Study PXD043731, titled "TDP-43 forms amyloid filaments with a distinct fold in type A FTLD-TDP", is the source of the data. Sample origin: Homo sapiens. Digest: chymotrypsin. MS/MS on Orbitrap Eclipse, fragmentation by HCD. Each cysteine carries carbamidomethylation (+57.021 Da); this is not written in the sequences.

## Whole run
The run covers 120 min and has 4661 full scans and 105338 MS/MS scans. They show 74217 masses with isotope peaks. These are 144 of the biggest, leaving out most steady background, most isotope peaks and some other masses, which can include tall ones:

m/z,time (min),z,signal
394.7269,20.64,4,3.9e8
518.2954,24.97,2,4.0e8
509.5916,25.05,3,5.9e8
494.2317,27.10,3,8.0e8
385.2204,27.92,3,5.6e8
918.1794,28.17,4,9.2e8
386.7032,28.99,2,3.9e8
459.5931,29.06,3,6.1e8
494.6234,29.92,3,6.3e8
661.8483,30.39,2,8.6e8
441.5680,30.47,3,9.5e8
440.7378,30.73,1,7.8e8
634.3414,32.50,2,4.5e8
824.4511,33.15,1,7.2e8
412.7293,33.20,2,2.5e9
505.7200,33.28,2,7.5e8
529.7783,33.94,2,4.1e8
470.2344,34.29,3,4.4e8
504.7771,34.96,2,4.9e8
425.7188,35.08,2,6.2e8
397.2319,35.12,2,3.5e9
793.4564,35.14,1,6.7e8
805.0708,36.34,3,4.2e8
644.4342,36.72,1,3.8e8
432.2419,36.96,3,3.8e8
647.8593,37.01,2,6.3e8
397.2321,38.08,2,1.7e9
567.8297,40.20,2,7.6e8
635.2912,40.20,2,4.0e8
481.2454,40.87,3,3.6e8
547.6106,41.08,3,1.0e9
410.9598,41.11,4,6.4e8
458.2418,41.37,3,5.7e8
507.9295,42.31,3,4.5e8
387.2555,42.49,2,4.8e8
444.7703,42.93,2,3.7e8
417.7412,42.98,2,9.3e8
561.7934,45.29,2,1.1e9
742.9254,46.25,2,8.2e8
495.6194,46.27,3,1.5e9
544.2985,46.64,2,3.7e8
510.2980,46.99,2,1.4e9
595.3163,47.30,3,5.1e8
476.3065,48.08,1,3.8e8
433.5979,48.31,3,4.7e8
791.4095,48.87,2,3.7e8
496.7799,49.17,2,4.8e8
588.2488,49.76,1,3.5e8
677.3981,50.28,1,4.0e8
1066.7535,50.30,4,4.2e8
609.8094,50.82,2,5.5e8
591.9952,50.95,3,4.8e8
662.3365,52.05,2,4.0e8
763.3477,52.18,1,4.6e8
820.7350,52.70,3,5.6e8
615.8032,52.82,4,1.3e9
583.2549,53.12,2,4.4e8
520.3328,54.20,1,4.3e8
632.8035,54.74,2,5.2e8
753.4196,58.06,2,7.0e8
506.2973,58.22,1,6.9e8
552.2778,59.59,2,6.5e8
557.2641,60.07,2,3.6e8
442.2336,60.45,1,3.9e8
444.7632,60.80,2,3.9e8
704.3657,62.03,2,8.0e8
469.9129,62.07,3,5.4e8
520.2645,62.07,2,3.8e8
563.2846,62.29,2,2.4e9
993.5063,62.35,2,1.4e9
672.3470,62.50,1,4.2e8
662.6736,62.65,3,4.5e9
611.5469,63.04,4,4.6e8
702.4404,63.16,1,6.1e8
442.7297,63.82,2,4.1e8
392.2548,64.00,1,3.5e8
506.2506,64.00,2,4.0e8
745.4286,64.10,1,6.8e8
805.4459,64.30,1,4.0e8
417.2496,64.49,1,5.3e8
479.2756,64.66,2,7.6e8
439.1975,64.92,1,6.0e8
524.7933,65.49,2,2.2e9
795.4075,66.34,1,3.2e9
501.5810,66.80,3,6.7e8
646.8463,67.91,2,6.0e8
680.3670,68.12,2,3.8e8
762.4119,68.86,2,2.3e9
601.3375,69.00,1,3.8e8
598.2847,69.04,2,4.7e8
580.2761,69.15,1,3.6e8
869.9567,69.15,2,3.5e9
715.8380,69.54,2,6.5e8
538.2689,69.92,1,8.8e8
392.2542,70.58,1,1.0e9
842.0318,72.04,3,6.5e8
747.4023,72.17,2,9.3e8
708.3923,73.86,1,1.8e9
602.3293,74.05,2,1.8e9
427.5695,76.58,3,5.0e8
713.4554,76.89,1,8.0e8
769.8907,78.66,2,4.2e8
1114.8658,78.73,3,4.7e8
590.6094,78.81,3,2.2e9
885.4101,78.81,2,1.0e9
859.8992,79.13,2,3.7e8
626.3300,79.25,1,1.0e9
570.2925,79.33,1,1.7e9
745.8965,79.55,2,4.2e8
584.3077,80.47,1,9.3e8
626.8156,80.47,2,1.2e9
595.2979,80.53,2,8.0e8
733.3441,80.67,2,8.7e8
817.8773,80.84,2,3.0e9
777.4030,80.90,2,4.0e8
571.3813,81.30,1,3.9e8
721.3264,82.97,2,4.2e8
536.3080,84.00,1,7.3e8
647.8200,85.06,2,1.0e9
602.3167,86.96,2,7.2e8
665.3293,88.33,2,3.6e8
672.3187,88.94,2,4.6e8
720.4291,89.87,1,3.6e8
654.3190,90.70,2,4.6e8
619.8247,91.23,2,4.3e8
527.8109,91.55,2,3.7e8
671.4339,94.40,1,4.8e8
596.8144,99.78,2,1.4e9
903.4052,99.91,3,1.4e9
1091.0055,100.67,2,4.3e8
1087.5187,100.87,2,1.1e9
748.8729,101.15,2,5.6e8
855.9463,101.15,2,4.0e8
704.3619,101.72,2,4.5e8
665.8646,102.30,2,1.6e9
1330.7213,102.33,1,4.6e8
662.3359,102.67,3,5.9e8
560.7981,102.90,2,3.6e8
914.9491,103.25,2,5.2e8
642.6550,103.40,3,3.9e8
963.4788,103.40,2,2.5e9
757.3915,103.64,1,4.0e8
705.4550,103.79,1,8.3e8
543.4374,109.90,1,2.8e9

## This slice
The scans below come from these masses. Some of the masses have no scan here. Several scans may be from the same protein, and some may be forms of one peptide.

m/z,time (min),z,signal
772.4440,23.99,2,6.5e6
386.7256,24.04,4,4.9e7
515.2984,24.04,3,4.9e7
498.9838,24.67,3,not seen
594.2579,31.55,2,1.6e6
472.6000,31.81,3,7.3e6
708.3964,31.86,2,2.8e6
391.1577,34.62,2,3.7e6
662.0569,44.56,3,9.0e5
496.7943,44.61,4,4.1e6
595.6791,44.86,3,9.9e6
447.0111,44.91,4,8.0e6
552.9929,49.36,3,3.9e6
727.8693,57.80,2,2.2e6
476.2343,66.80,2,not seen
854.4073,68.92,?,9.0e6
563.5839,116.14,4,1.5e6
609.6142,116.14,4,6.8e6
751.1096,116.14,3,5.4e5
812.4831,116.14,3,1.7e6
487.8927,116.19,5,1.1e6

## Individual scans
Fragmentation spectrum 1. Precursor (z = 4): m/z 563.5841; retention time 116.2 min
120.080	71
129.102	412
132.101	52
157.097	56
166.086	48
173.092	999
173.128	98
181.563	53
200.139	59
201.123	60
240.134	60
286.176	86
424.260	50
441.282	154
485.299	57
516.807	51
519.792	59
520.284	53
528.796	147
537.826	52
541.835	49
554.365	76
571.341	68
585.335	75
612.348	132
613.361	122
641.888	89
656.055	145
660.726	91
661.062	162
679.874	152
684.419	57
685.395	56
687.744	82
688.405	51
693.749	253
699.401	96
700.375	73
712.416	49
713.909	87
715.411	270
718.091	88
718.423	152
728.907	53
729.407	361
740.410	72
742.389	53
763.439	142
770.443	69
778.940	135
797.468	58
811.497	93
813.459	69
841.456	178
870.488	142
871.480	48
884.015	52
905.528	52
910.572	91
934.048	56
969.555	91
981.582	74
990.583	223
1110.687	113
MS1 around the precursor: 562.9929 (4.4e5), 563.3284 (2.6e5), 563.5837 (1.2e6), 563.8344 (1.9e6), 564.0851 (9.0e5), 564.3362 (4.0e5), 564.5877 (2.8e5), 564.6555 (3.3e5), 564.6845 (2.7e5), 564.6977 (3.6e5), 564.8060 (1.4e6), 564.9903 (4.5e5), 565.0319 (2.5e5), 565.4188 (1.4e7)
Candidate peptides:
#1 VGIARDQTKSIVEKIQAKLPG - 0.99
Explained peaks:
120.080	71	unknown
129.102	412	a2
132.101	52	unknown
157.097	56	b2
166.086	48	unknown
173.092	999	y2
173.128	98	internal SI-CO
181.563	53	unknown
200.139	59	internal AK
201.123	60	internal SI
240.134	60	unknown
286.176	86	y3
424.260	50	unknown
441.282	154	internal KIQA
485.299	57	y5
516.807	51	unknown
519.792	59	b10-H2O(2+)
520.284	53	b10-NH3(2+)
528.796	147	b10(2+)
537.826	52	unknown
541.835	49	y10(2+)
554.365	76	unknown
571.341	68	unknown
585.335	75	b11(2+)
612.348	132	b6
613.361	122	y6
641.888	89	y12(2+)
656.055	145	b18(3+)
660.726	91	unknown
661.062	162	unknown
679.874	152	unknown
684.419	57	unknown
685.395	56	unknown
687.744	82	unknown
688.405	51	unknown
693.749	253	b19(3+)
699.401	96	b13(2+)
700.375	73	unknown
712.416	49	a7
713.909	87	unknown
715.411	270	unknown
718.091	88	y20(3+)
718.423	152	y20(3+)+i
728.907	53	unknown
729.407	361	unknown
740.410	72	b7
742.389	53	unknown
763.439	142	b14(2+)
770.443	69	unknown
778.940	135	unknown
797.468	58	unknown
811.497	93	y15-H2O(2+)
813.459	69	a8
841.456	178	b8
870.488	142	unknown
871.480	48	unknown
884.015	52	b16(2+)
905.528	52	unknown
910.572	91	unknown
934.048	56	unknown
969.555	91	b9
981.582	74	unknown
990.583	223	unknown
1110.687	113	unknown

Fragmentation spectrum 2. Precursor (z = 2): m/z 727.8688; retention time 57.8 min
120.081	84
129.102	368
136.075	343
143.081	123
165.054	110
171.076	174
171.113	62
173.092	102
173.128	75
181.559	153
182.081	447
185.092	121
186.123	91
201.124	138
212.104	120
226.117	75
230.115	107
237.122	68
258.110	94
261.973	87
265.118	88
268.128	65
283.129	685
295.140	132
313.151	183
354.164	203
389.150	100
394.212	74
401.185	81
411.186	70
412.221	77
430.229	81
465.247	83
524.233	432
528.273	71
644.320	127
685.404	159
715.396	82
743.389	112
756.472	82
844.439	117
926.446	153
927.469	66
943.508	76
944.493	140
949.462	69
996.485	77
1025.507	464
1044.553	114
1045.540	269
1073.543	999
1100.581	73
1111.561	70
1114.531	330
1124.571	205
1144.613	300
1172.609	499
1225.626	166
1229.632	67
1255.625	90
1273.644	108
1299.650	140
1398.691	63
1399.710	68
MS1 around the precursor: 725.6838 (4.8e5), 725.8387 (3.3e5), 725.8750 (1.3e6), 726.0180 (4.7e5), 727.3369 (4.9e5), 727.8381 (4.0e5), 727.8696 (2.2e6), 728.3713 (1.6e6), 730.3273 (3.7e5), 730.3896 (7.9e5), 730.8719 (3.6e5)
Candidate peptides:
#1 GATTVVRVCEVTY - 0.99
Explained peaks:
120.081	84	unknown
129.102	368	unknown
136.075	343	Y immonium
143.081	123	unknown
165.054	110	unknown
171.076	174	unknown
171.113	62	unknown
173.092	102	internal AT
173.128	75	internal TV-CO
181.559	153	unknown
182.081	447	y1
185.092	121	unknown
186.123	91	unknown
201.124	138	internal TV
212.104	120	b3-H2O
226.117	75	unknown
230.115	107	b3
237.122	68	unknown
258.110	94	unknown
261.973	87	unknown
265.118	88	y2-H2O
268.128	65	unknown
283.129	685	y2
295.140	132	unknown
313.151	183	b4-H2O
354.164	203	unknown
389.150	100	internal VCE
394.212	74	unknown
401.185	81	unknown
411.186	70	unknown
412.221	77	b5-H2O
430.229	81	b5
465.247	83	unknown
524.233	432	unknown
528.273	71	b10-H2O(2+)
644.320	127	unknown
685.404	159	b7
715.396	82	unknown
743.389	112	unknown
756.472	82	unknown
844.439	117	unknown
926.446	153	y7
927.469	66	b9-NH3
943.508	76	unknown
944.493	140	b9
949.462	69	unknown
996.485	77	unknown
1025.507	464	y8
1044.553	114	unknown
1045.540	269	a10
1073.543	999	b10
1100.581	73	unknown
1111.561	70	unknown
1114.531	330	unknown
1124.571	205	y9
1144.613	300	a11
1172.609	499	b11
1225.626	166	y10
1229.632	67	unknown
1255.625	90	b12-H2O
1273.644	108	b12
1299.650	140	unknown
1398.691	63	unknown
1399.710	68	unknown

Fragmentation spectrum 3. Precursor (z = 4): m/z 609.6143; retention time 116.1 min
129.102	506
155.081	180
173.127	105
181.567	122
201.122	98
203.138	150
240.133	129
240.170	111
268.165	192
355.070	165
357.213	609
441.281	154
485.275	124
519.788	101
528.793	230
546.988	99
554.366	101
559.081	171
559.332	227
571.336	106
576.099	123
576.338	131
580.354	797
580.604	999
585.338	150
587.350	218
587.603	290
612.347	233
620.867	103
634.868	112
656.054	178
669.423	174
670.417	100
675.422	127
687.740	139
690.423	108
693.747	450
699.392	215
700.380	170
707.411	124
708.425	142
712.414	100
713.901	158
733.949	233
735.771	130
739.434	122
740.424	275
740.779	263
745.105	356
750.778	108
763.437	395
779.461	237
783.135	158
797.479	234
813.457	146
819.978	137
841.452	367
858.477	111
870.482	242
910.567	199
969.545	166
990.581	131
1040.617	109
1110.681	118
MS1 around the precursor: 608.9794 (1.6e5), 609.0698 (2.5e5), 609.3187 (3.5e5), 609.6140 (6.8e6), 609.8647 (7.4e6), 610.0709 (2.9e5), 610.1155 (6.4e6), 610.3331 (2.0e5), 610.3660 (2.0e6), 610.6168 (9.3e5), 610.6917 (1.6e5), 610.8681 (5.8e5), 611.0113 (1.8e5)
Against scan 1, the neutral mass is about 184.12 Da heavier. The two peak together, so the shorter may have broken off the longer in the ion source. Shared peaks include that scan's b8, b9, b10(2+), b11(2+), b13(2+), b14(2+), b18(3+) and b19(3+). Shifted by that mass, divided by the ion's charge: that scan's y2 to 357.213 (y4 here), y5 to 669.423 (y7 here), y6 to 797.479 (y8 here), y12(2+) to 733.949 (y14(2+) here), y20(3+) to 779.461 (y22(3+) here).
Candidate peptides:
#1 VGIARDQTKSIVEKIQAKLPGIA - 0.99
Explained peaks:
129.102	506	a2
155.081	180	internal PG
173.127	105	internal SI-CO
181.567	122	unknown
201.122	98	internal SI
203.138	150	y2
240.133	129	unknown
240.170	111	unknown
268.165	192	internal LPG
355.070	165	unknown
357.213	609	y4
441.281	154	internal KIQA
485.275	124	b9(2+)
519.788	101	b10-H2O(2+)
528.793	230	b10(2+)
546.988	99	b15(3+)
554.366	101	unknown
559.081	171	unknown
559.332	227	unknown
571.336	106	unknown
576.099	123	unknown
576.338	131	unknown
580.354	797	unknown
580.604	999	unknown
585.338	150	b11(2+)
587.350	218	unknown
587.603	290	unknown
612.347	233	b6
620.867	103	unknown
634.868	112	b12(2+)
656.054	178	b18(3+)
669.423	174	y7
670.417	100	unknown
675.422	127	unknown
687.740	139	unknown
690.423	108	unknown
693.747	450	b19(3+)
699.392	215	b13(2+)
700.380	170	unknown
707.411	124	unknown
708.425	142	unknown
712.414	100	unknown
713.901	158	unknown
733.949	233	y14(2+)
735.771	130	unknown
739.434	122	unknown
740.424	275	unknown
740.779	263	unknown
745.105	356	b21(3+)
750.778	108	unknown
763.437	395	b14(2+)
779.461	237	y22(3+)
783.135	158	unknown
797.479	234	y8
813.457	146	a8
819.978	137	b15(2+)
841.452	367	b8
858.477	111	unknown
870.482	242	unknown
910.567	199	y9
969.545	166	b9
990.581	131	unknown
1040.617	109	unknown
1110.681	118	unknown

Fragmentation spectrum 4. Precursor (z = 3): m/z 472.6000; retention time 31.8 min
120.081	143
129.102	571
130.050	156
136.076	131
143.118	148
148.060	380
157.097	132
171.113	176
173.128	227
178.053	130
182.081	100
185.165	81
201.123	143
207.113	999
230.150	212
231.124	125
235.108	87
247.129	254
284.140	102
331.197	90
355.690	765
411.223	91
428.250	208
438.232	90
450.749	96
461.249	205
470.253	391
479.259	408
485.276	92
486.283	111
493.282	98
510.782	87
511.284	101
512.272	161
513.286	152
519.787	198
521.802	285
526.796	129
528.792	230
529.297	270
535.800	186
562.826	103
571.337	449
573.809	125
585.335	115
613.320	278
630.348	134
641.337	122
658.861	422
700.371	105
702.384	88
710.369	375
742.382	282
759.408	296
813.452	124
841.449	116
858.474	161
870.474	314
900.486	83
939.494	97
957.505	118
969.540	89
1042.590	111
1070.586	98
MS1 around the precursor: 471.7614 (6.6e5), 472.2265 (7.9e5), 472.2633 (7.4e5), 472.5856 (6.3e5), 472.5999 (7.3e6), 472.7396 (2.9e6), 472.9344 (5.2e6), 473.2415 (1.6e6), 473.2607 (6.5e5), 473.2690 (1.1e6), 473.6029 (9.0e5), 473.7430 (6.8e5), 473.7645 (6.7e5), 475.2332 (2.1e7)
Against scan 1, this peptide measures about 835.53 Da lighter. The peaks in common include that scan's b2, b8, b9, b10(2+) and b11(2+).
Candidate peptides:
#1 VGIARDQTKSIVE - 0.99
Explained peaks:
120.081	143	unknown
129.102	571	a2
130.050	156	y1-H2O
136.076	131	unknown
143.118	148	unknown
148.060	380	y1
157.097	132	b2
171.113	176	unknown
173.128	227	unknown
178.053	130	unknown
182.081	100	unknown
185.165	81	unknown
201.123	143	unknown
207.113	999	unknown
230.150	212	unknown
231.124	125	unknown
235.108	87	unknown
247.129	254	y2
284.140	102	unknown
331.197	90	unknown
355.690	765	unknown
411.223	91	unknown
428.250	208	unknown
438.232	90	unknown
450.749	96	unknown
461.249	205	unknown
470.253	391	unknown
479.259	408	unknown
485.276	92	b9(2+)
486.283	111	unknown
493.282	98	unknown
510.782	87	unknown
511.284	101	unknown
512.272	161	unknown
513.286	152	unknown
519.787	198	b10-H2O(2+)
521.802	285	unknown
526.796	129	unknown
528.792	230	b10(2+)
529.297	270	b10(2+)+i
535.800	186	unknown
562.826	103	unknown
571.337	449	unknown
573.809	125	y10(2+)
585.335	115	b11(2+)
613.320	278	unknown
630.348	134	y11(2+)
641.337	122	unknown
658.861	422	y12(2+)
700.371	105	unknown
702.384	88	unknown
710.369	375	unknown
742.382	282	unknown
759.408	296	unknown
813.452	124	a8
841.449	116	b8
858.474	161	unknown
870.474	314	unknown
900.486	83	unknown
939.494	97	unknown
957.505	118	unknown
969.540	89	b9
1042.590	111	unknown
1070.586	98	unknown

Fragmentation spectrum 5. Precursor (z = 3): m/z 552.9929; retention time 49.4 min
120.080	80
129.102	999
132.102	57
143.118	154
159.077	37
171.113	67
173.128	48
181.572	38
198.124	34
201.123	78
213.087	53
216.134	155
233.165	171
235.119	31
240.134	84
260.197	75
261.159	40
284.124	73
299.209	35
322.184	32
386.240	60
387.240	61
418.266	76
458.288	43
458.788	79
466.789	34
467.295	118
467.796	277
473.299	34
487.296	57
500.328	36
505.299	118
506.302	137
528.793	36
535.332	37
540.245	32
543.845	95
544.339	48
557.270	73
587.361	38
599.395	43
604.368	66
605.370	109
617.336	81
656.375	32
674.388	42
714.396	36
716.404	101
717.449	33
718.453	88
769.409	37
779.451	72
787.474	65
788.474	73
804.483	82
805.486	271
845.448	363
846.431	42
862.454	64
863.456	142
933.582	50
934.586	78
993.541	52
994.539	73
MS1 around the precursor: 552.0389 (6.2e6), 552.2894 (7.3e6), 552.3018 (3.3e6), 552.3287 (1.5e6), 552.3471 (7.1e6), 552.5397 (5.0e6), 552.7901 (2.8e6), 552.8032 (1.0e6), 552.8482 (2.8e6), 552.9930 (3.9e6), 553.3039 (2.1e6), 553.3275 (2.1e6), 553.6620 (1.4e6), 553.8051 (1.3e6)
Candidate peptides:
#1 VGIARDQTKSIVEKI - 0.45
#2 KKEKGKENNKLEVL - 0.15
Different peptides fit this precursor.
Explained peaks for the leading candidate:
120.080	80	unknown
129.102	999	a2
132.102	57	y1
143.118	154	unknown
159.077	37	unknown
171.113	67	unknown
173.128	48	unknown
181.572	38	unknown
198.124	34	unknown
201.123	78	unknown
213.087	53	unknown
216.134	155	unknown
233.165	171	unknown
235.119	31	unknown
240.134	84	unknown
260.197	75	y2
261.159	40	unknown
284.124	73	unknown
299.209	35	unknown
322.184	32	unknown
386.240	60	unknown
387.240	61	unknown
418.266	76	unknown
458.288	43	unknown
458.788	79	unknown
466.789	34	unknown
467.295	118	unknown
467.796	277	unknown
473.299	34	unknown
487.296	57	unknown
500.328	36	unknown
505.299	118	unknown
506.302	137	unknown
528.793	36	b10(2+)
535.332	37	unknown
540.245	32	unknown
543.845	95	unknown
544.339	48	unknown
557.270	73	unknown
587.361	38	unknown
599.395	43	unknown
604.368	66	unknown
605.370	109	unknown
617.336	81	unknown
656.375	32	unknown
674.388	42	unknown
714.396	36	unknown
716.404	101	unknown
717.449	33	unknown
718.453	88	unknown
769.409	37	unknown
779.451	72	y14(2+)
787.474	65	unknown
788.474	73	unknown
804.483	82	unknown
805.486	271	unknown
845.448	363	unknown
846.431	42	unknown
862.454	64	unknown
863.456	142	unknown
933.582	50	unknown
934.586	78	unknown
993.541	52	unknown
994.539	73	unknown

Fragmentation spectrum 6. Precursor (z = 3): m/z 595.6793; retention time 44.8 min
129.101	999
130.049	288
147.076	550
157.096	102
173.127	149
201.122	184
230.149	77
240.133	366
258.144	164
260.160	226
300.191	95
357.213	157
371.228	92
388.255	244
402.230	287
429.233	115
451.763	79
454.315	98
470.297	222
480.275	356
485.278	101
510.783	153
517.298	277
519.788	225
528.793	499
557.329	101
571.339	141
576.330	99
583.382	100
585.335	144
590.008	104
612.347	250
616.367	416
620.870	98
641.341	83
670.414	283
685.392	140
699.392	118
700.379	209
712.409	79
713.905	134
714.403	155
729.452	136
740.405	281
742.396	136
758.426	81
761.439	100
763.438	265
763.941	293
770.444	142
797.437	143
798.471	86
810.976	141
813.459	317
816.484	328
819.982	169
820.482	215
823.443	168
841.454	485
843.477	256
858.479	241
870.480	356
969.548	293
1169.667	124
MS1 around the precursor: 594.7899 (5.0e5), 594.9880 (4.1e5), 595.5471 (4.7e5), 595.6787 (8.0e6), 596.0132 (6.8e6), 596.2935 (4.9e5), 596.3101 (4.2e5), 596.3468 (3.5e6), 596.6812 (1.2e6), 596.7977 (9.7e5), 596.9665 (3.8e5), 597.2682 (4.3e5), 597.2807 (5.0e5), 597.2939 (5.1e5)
Compared with scan 4, this peptide measures about 369.24 Da heavier. Shared peaks include scan 4's b2, b8, b9, b9(2+), b10(2+) and b11(2+). Shifted by that mass, divided by the ion's charge: scan 4's y1 to 517.298 (y4 here), y2 to 616.367 (y5 here), y10(2+) to 758.426 (y13(2+) here), y12(2+) to 843.477 (y15(2+) here).
Candidate peptides:
#1 VGIARDQTKSIVEKIQ - 0.99
Explained peaks:
129.101	999	a2
130.049	288	y1-NH3
147.076	550	y1
157.096	102	b2
173.127	149	internal SI-CO
201.122	184	internal SI
230.149	77	internal TK
240.133	366	internal EK-H2O
258.144	164	internal EK
260.160	226	y2
300.191	95	internal SIV
357.213	157	internal VEK
371.228	92	y3-NH3
388.255	244	y3
402.230	287	unknown
429.233	115	internal SIVE
451.763	79	unknown
454.315	98	unknown
470.297	222	internal IVEK
480.275	356	unknown
485.278	101	b9(2+)
510.783	153	unknown
517.298	277	y4
519.788	225	b10-H2O(2+)
528.793	499	b10(2+)
557.329	101	unknown
571.339	141	unknown
576.330	99	b11-H2O(2+)
583.382	100	unknown
585.335	144	b11(2+)
590.008	104	prec-NH3(3+)
612.347	250	b6
616.367	416	y5
620.870	98	unknown
641.341	83	unknown
670.414	283	unknown
685.392	140	unknown
699.392	118	b13(2+)
700.379	209	unknown
712.409	79	a7
713.905	134	y12-H2O(2+)
714.403	155	y12-NH3(2+)
729.452	136	y6
740.405	281	b7
742.396	136	unknown
758.426	81	y13(2+)
761.439	100	unknown
763.438	265	b14(2+)
763.941	293	b14(2+)+i
770.444	142	unknown
797.437	143	unknown
798.471	86	y7-H2O
810.976	141	b15-H2O(2+)
813.459	317	a8
816.484	328	y7
819.982	169	b15(2+)
820.482	215	b15(2+)+i
823.443	168	b8-H2O
841.454	485	b8
843.477	256	y15(2+)
858.479	241	unknown
870.480	356	unknown
969.548	293	b9
1169.667	124	b11

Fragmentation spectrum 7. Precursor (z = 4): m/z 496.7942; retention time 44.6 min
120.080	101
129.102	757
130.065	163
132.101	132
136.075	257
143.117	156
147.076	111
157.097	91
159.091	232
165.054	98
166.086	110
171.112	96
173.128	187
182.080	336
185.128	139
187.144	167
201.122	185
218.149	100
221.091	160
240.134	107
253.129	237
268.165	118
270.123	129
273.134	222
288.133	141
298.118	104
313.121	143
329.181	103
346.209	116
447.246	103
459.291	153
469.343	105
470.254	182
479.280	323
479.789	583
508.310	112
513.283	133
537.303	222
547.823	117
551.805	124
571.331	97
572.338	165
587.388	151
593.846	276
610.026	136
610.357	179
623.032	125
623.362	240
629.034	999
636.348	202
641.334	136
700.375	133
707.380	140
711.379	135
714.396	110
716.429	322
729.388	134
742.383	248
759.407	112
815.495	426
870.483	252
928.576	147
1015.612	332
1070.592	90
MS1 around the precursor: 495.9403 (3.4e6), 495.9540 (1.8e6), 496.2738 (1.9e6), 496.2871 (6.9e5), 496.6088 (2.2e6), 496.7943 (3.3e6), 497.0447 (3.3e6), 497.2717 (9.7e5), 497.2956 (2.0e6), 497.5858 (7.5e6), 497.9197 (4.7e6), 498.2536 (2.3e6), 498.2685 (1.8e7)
Against scan 6, the neutral mass is about 199.13 Da heavier. Shared peaks include scan 6's b2. Moved by the same mass: that scan's y1 to 346.209 (y3 here), y2 to 459.291 (y4 here), y3 to 587.388 (y5 here), y4 to 716.429 (y6 here), y5 to 815.495 (y7 here).
Candidate peptides:
#1 VGIARDQTKSIVEKIQAK - 0.99
Explained peaks:
120.080	101	unknown
129.102	757	a2
130.065	163	unknown
132.101	132	unknown
136.075	257	unknown
143.117	156	unknown
147.076	111	unknown
157.097	91	b2
159.091	232	unknown
165.054	98	unknown
166.086	110	unknown
171.112	96	unknown
173.128	187	unknown
182.080	336	unknown
185.128	139	unknown
187.144	167	unknown
201.122	185	y2-NH3
218.149	100	y2
221.091	160	unknown
240.134	107	unknown
253.129	237	unknown
268.165	118	unknown
270.123	129	unknown
273.134	222	unknown
288.133	141	unknown
298.118	104	unknown
313.121	143	unknown
329.181	103	y3-NH3
346.209	116	y3
447.246	103	unknown
459.291	153	y4
469.343	105	unknown
470.254	182	unknown
479.280	323	unknown
479.789	583	unknown
508.310	112	y9(2+)
513.283	133	unknown
537.303	222	unknown
547.823	117	unknown
551.805	124	unknown
571.331	97	unknown
572.338	165	y15(3+)
587.388	151	y5
593.846	276	unknown
610.026	136	y16(3+)
610.357	179	y16(3+)+i
623.032	125	unknown
623.362	240	unknown
629.034	999	y17(3+)
636.348	202	unknown
641.334	136	unknown
700.375	133	unknown
707.380	140	unknown
711.379	135	unknown
714.396	110	unknown
716.429	322	y6
729.388	134	unknown
742.383	248	unknown
759.407	112	unknown
815.495	426	y7
870.483	252	unknown
928.576	147	y8
1015.612	332	y9
1070.592	90	unknown

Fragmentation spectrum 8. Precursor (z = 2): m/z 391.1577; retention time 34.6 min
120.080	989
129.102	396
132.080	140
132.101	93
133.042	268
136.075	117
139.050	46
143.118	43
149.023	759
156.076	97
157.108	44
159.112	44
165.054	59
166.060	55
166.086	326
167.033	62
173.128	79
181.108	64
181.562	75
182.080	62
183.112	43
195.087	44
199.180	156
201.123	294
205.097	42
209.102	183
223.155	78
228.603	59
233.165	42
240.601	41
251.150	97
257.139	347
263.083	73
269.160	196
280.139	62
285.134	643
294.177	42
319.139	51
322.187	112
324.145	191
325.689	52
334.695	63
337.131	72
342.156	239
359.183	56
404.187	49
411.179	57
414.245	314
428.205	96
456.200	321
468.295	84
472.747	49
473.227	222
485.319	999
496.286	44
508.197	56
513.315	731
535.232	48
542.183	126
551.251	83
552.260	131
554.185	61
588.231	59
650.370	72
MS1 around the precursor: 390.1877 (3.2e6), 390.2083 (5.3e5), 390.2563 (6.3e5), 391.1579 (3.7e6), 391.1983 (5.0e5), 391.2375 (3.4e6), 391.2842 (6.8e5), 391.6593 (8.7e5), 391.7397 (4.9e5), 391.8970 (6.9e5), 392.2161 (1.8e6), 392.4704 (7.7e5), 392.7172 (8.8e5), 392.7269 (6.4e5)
Candidate peptides: no confident match

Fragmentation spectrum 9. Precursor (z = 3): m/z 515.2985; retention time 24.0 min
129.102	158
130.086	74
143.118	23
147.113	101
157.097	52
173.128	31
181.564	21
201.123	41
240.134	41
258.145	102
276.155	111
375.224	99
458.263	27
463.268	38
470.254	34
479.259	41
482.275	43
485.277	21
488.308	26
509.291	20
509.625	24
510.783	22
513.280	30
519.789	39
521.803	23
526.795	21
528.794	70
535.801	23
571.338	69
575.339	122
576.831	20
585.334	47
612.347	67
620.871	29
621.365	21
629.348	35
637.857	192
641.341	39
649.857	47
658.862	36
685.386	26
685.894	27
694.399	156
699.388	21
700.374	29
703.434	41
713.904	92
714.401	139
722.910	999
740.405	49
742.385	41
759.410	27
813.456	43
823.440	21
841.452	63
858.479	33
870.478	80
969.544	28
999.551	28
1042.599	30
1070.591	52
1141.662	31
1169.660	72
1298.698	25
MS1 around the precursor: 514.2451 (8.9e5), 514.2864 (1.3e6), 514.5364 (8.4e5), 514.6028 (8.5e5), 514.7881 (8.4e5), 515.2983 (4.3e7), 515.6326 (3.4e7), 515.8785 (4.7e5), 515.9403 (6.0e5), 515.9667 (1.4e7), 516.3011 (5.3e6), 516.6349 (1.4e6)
Against scan 4, the neutral mass is about 128.10 Da heavier. Shared peaks include that scan's b2, b8, b9, b9(2+), b10(2+) and b11(2+). Shifted by that mass, divided by the ion's charge: that scan's y1 to 276.155 (y2 here), y2 to 375.224 (y3 here), y10(2+) to 637.857 (y11(2+) here), y11(2+) to 694.399 (y12(2+) here), y12(2+) to 722.910 (y13(2+) here).
Candidate peptides:
#1 VGIARDQTKSIVEK - 0.99
Explained peaks:
129.102	158	a2
130.086	74	y1-NH3
143.118	23	unknown
147.113	101	y1
157.097	52	b2
173.128	31	internal SI-CO
181.564	21	unknown
201.123	41	internal SI
240.134	41	unknown
258.145	102	y2-H2O
276.155	111	y2
375.224	99	y3
458.263	27	y8-NH3(2+)
463.268	38	y12(3+)
470.254	34	unknown
479.259	41	unknown
482.275	43	y13(3+)
485.277	21	b9(2+)
488.308	26	y4
509.291	20	prec-H2O(3+)
509.625	24	prec-NH3(3+)
510.783	22	unknown
513.280	30	unknown
519.789	39	b10-H2O(2+)
521.803	23	unknown
526.795	21	unknown
528.794	70	b10(2+)
535.801	23	unknown
571.338	69	unknown
575.339	122	y5
576.831	20	unknown
585.334	47	b11(2+)
612.347	67	b6
620.871	29	unknown
621.365	21	unknown
629.348	35	y11-NH3(2+)
637.857	192	y11(2+)
641.341	39	unknown
649.857	47	unknown
658.862	36	unknown
685.386	26	y12-H2O(2+)
685.894	27	y12-H2O(2+)+i
694.399	156	y12(2+)
699.388	21	b13(2+)
700.374	29	unknown
703.434	41	y6
713.904	92	y13-H2O(2+)
714.401	139	y13-NH3(2+)
722.910	999	y13(2+)
740.405	49	b7
742.385	41	unknown
759.410	27	unknown
813.456	43	a8
823.440	21	b8-H2O
841.452	63	b8
858.479	33	unknown
870.478	80	unknown
969.544	28	b9
999.551	28	unknown
1042.599	30	unknown
1070.591	52	unknown
1141.662	31	a11
1169.660	72	b11
1298.698	25	unknown

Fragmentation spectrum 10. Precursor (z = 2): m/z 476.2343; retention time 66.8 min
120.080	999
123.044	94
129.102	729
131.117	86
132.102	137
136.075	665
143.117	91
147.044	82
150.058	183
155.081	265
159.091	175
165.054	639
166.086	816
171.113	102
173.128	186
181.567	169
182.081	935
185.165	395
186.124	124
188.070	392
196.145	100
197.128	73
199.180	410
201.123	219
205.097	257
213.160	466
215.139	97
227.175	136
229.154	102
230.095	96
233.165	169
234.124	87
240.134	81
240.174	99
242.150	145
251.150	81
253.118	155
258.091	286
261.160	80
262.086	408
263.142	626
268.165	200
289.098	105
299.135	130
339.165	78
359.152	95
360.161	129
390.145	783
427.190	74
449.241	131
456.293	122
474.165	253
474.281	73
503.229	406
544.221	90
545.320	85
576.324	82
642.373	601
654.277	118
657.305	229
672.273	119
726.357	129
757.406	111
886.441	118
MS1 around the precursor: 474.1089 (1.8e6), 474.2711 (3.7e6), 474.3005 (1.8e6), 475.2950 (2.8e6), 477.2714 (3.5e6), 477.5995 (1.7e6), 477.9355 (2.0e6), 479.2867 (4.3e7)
Candidate peptides:
#1 TCQIPGIY - 0.90
Explained peaks:
120.080	999	unknown
123.044	94	unknown
129.102	729	unknown
131.117	86	unknown
132.102	137	unknown
136.075	665	Y immonium
143.117	91	unknown
147.044	82	unknown
150.058	183	unknown
155.081	265	unknown
159.091	175	unknown
165.054	639	unknown
166.086	816	unknown
171.113	102	unknown
173.128	186	unknown
181.567	169	unknown
182.081	935	y1
185.165	395	unknown
186.124	124	unknown
188.070	392	unknown
196.145	100	unknown
197.128	73	unknown
199.180	410	unknown
201.123	219	unknown
205.097	257	unknown
213.160	466	unknown
215.139	97	unknown
227.175	136	unknown
229.154	102	unknown
230.095	96	unknown
233.165	169	unknown
234.124	87	unknown
240.134	81	unknown
240.174	99	unknown
242.150	145	unknown
251.150	81	unknown
253.118	155	unknown
258.091	286	unknown
261.160	80	unknown
262.086	408	b2
263.142	626	unknown
268.165	200	internal IPG
289.098	105	unknown
299.135	130	unknown
339.165	78	unknown
359.152	95	unknown
360.161	129	unknown
390.145	783	b3
427.190	74	unknown
449.241	131	y4
456.293	122	unknown
474.165	253	unknown
474.281	73	unknown
503.229	406	b4
544.221	90	unknown
545.320	85	unknown
576.324	82	unknown
642.373	601	unknown
654.277	118	unknown
657.305	229	b6
672.273	119	unknown
726.357	129	unknown
757.406	111	unknown
886.441	118	unknown

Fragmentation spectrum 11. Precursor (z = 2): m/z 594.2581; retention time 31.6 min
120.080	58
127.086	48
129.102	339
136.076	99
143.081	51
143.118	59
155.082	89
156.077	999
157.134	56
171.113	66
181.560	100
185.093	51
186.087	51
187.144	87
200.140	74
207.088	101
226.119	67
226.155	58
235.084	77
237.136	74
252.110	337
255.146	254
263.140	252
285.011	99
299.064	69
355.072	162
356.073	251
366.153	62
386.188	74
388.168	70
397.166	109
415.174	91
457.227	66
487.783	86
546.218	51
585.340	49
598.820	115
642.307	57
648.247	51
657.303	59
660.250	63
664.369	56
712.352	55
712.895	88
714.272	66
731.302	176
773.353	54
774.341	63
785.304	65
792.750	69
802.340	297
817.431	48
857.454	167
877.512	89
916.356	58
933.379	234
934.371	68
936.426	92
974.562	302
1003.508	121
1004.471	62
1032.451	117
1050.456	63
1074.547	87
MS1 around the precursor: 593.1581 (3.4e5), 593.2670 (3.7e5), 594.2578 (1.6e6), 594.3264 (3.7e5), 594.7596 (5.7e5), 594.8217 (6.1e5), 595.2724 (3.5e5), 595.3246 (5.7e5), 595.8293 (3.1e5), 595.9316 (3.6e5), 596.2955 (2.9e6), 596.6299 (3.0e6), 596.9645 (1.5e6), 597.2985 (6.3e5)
Candidate peptides:
#1 HNYMNAAMVH - 0.99
Explained peaks:
120.080	58	unknown
127.086	48	unknown
129.102	339	unknown
136.076	99	Y immonium
143.081	51	internal AA
143.118	59	unknown
155.082	89	unknown
156.077	999	y1
157.134	56	unknown
171.113	66	unknown
181.560	100	unknown
185.093	51	unknown
186.087	51	internal NA
187.144	87	unknown
200.140	74	unknown
207.088	101	unknown
226.119	67	unknown
226.155	58	unknown
235.084	77	b2-NH3
237.136	74	y2-H2O
252.110	337	b2
255.146	254	y2
263.140	252	unknown
285.011	99	unknown
299.064	69	unknown
355.072	162	unknown
356.073	251	unknown
366.153	62	b6(2+)
386.188	74	y3
388.168	70	internal MNAA
397.166	109	b3-H2O
415.174	91	b3
457.227	66	y4
487.783	86	unknown
546.218	51	b4
585.340	49	unknown
598.820	115	unknown
642.307	57	y6
648.247	51	unknown
657.303	59	unknown
660.250	63	b5
664.369	56	unknown
712.352	55	unknown
712.895	88	unknown
714.272	66	b6-NH3
731.302	176	b6
773.353	54	y7
774.341	63	a7
785.304	65	b7-NH3
792.750	69	unknown
802.340	297	b7
817.431	48	unknown
857.454	167	unknown
877.512	89	unknown
916.356	58	b8-NH3
933.379	234	b8
934.371	68	unknown
936.426	92	y8
974.562	302	unknown
1003.508	121	unknown
1004.471	62	unknown
1032.451	117	b9
1050.456	63	y9
1074.547	87	unknown

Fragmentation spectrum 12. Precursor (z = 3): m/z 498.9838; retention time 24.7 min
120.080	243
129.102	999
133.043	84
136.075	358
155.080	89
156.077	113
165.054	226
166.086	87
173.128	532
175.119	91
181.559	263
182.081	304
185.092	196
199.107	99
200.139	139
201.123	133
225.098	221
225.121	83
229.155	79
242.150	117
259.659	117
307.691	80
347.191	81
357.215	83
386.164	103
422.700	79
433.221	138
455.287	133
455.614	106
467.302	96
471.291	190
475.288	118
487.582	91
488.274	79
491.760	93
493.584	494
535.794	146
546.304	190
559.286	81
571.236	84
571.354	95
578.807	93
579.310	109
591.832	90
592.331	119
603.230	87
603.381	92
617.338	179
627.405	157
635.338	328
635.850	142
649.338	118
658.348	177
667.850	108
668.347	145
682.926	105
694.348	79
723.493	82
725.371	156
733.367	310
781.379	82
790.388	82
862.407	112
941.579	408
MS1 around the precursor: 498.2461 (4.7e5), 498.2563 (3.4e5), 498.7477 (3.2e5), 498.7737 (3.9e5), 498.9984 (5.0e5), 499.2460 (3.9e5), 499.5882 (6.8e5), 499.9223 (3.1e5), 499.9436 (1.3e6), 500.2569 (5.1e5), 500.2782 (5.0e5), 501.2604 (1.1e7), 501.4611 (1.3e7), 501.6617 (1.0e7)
Candidate peptides:
#1 IQAKLPGIAKKKAE - 0.90
Explained peaks:
120.080	243	unknown
129.102	999	unknown
133.043	84	unknown
136.075	358	unknown
155.080	89	unknown
156.077	113	unknown
165.054	226	unknown
166.086	87	unknown
173.128	532	unknown
175.119	91	unknown
181.559	263	unknown
182.081	304	unknown
185.092	196	unknown
199.107	99	unknown
200.139	139	unknown
201.123	133	unknown
225.098	221	unknown
225.121	83	b2-NH3
229.155	79	unknown
242.150	117	b2
259.659	117	unknown
307.691	80	unknown
347.191	81	y3
357.215	83	unknown
386.164	103	unknown
422.700	79	unknown
433.221	138	unknown
455.287	133	unknown
455.614	106	unknown
467.302	96	unknown
471.291	190	y9(2+)
475.288	118	y4
487.582	91	unknown
488.274	79	unknown
491.760	93	unknown
493.584	494	unknown
535.794	146	unknown
546.304	190	unknown
559.286	81	unknown
571.236	84	unknown
571.354	95	unknown
578.807	93	unknown
579.310	109	unknown
591.832	90	unknown
592.331	119	unknown
603.230	87	unknown
603.381	92	y5
617.338	179	unknown
627.405	157	y12(2+)
635.338	328	unknown
635.850	142	unknown
649.338	118	unknown
658.348	177	unknown
667.850	108	unknown
668.347	145	unknown
682.926	105	y13-NH3(2+)
694.348	79	unknown
723.493	82	unknown
725.371	156	unknown
733.367	310	unknown
781.379	82	unknown
790.388	82	unknown
862.407	112	unknown
941.579	408	y9

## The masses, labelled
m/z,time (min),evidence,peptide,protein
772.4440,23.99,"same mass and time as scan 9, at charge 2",VGIARDQTKSIVEK,RTN3
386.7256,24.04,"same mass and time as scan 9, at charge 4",VGIARDQTKSIVEK,RTN3
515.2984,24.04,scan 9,VGIARDQTKSIVEK,RTN3
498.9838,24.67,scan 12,IQAKLPGIAKKKAE,RTN3
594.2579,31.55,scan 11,HNYMNAAMVH,RTN3
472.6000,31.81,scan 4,VGIARDQTKSIVE,RTN3
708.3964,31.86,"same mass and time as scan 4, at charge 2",VGIARDQTKSIVE,RTN3
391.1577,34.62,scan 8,unassigned,-
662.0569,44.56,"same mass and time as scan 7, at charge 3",VGIARDQTKSIVEKIQAK,RTN3
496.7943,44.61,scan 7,VGIARDQTKSIVEKIQAK,RTN3
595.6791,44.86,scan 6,VGIARDQTKSIVEKIQ,RTN3
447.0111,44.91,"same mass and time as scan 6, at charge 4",VGIARDQTKSIVEKIQ,RTN3
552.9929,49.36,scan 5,VGIARDQTKSIVEKI (only a guess),"RTN3, if the peptide is right"
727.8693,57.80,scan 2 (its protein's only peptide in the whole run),GATTVVRVCEVTY,PTP4A3 (rests on one peptide)
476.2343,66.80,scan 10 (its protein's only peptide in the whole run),TCQIPGIY,COL10A1 (rests on one peptide)
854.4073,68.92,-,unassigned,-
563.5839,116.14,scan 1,VGIARDQTKSIVEKIQAKLPG,RTN3
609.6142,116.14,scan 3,VGIARDQTKSIVEKIQAKLPGIA,RTN3
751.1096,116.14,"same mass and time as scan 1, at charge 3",VGIARDQTKSIVEKIQAKLPG,RTN3
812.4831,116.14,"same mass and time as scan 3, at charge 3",VGIARDQTKSIVEKIQAKLPGIA,RTN3
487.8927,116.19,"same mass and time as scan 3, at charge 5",VGIARDQTKSIVEKIQAKLPGIA,RTN3

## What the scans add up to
- Scans 1, 3, 4, 6, 7, 9, 11 and 12: 8 peptides of Reticulon-3 (RTN3, O95197). These scans cover residues 928-937 and 1005-1032 of its 1032 residues. Scan 5 may belong here too.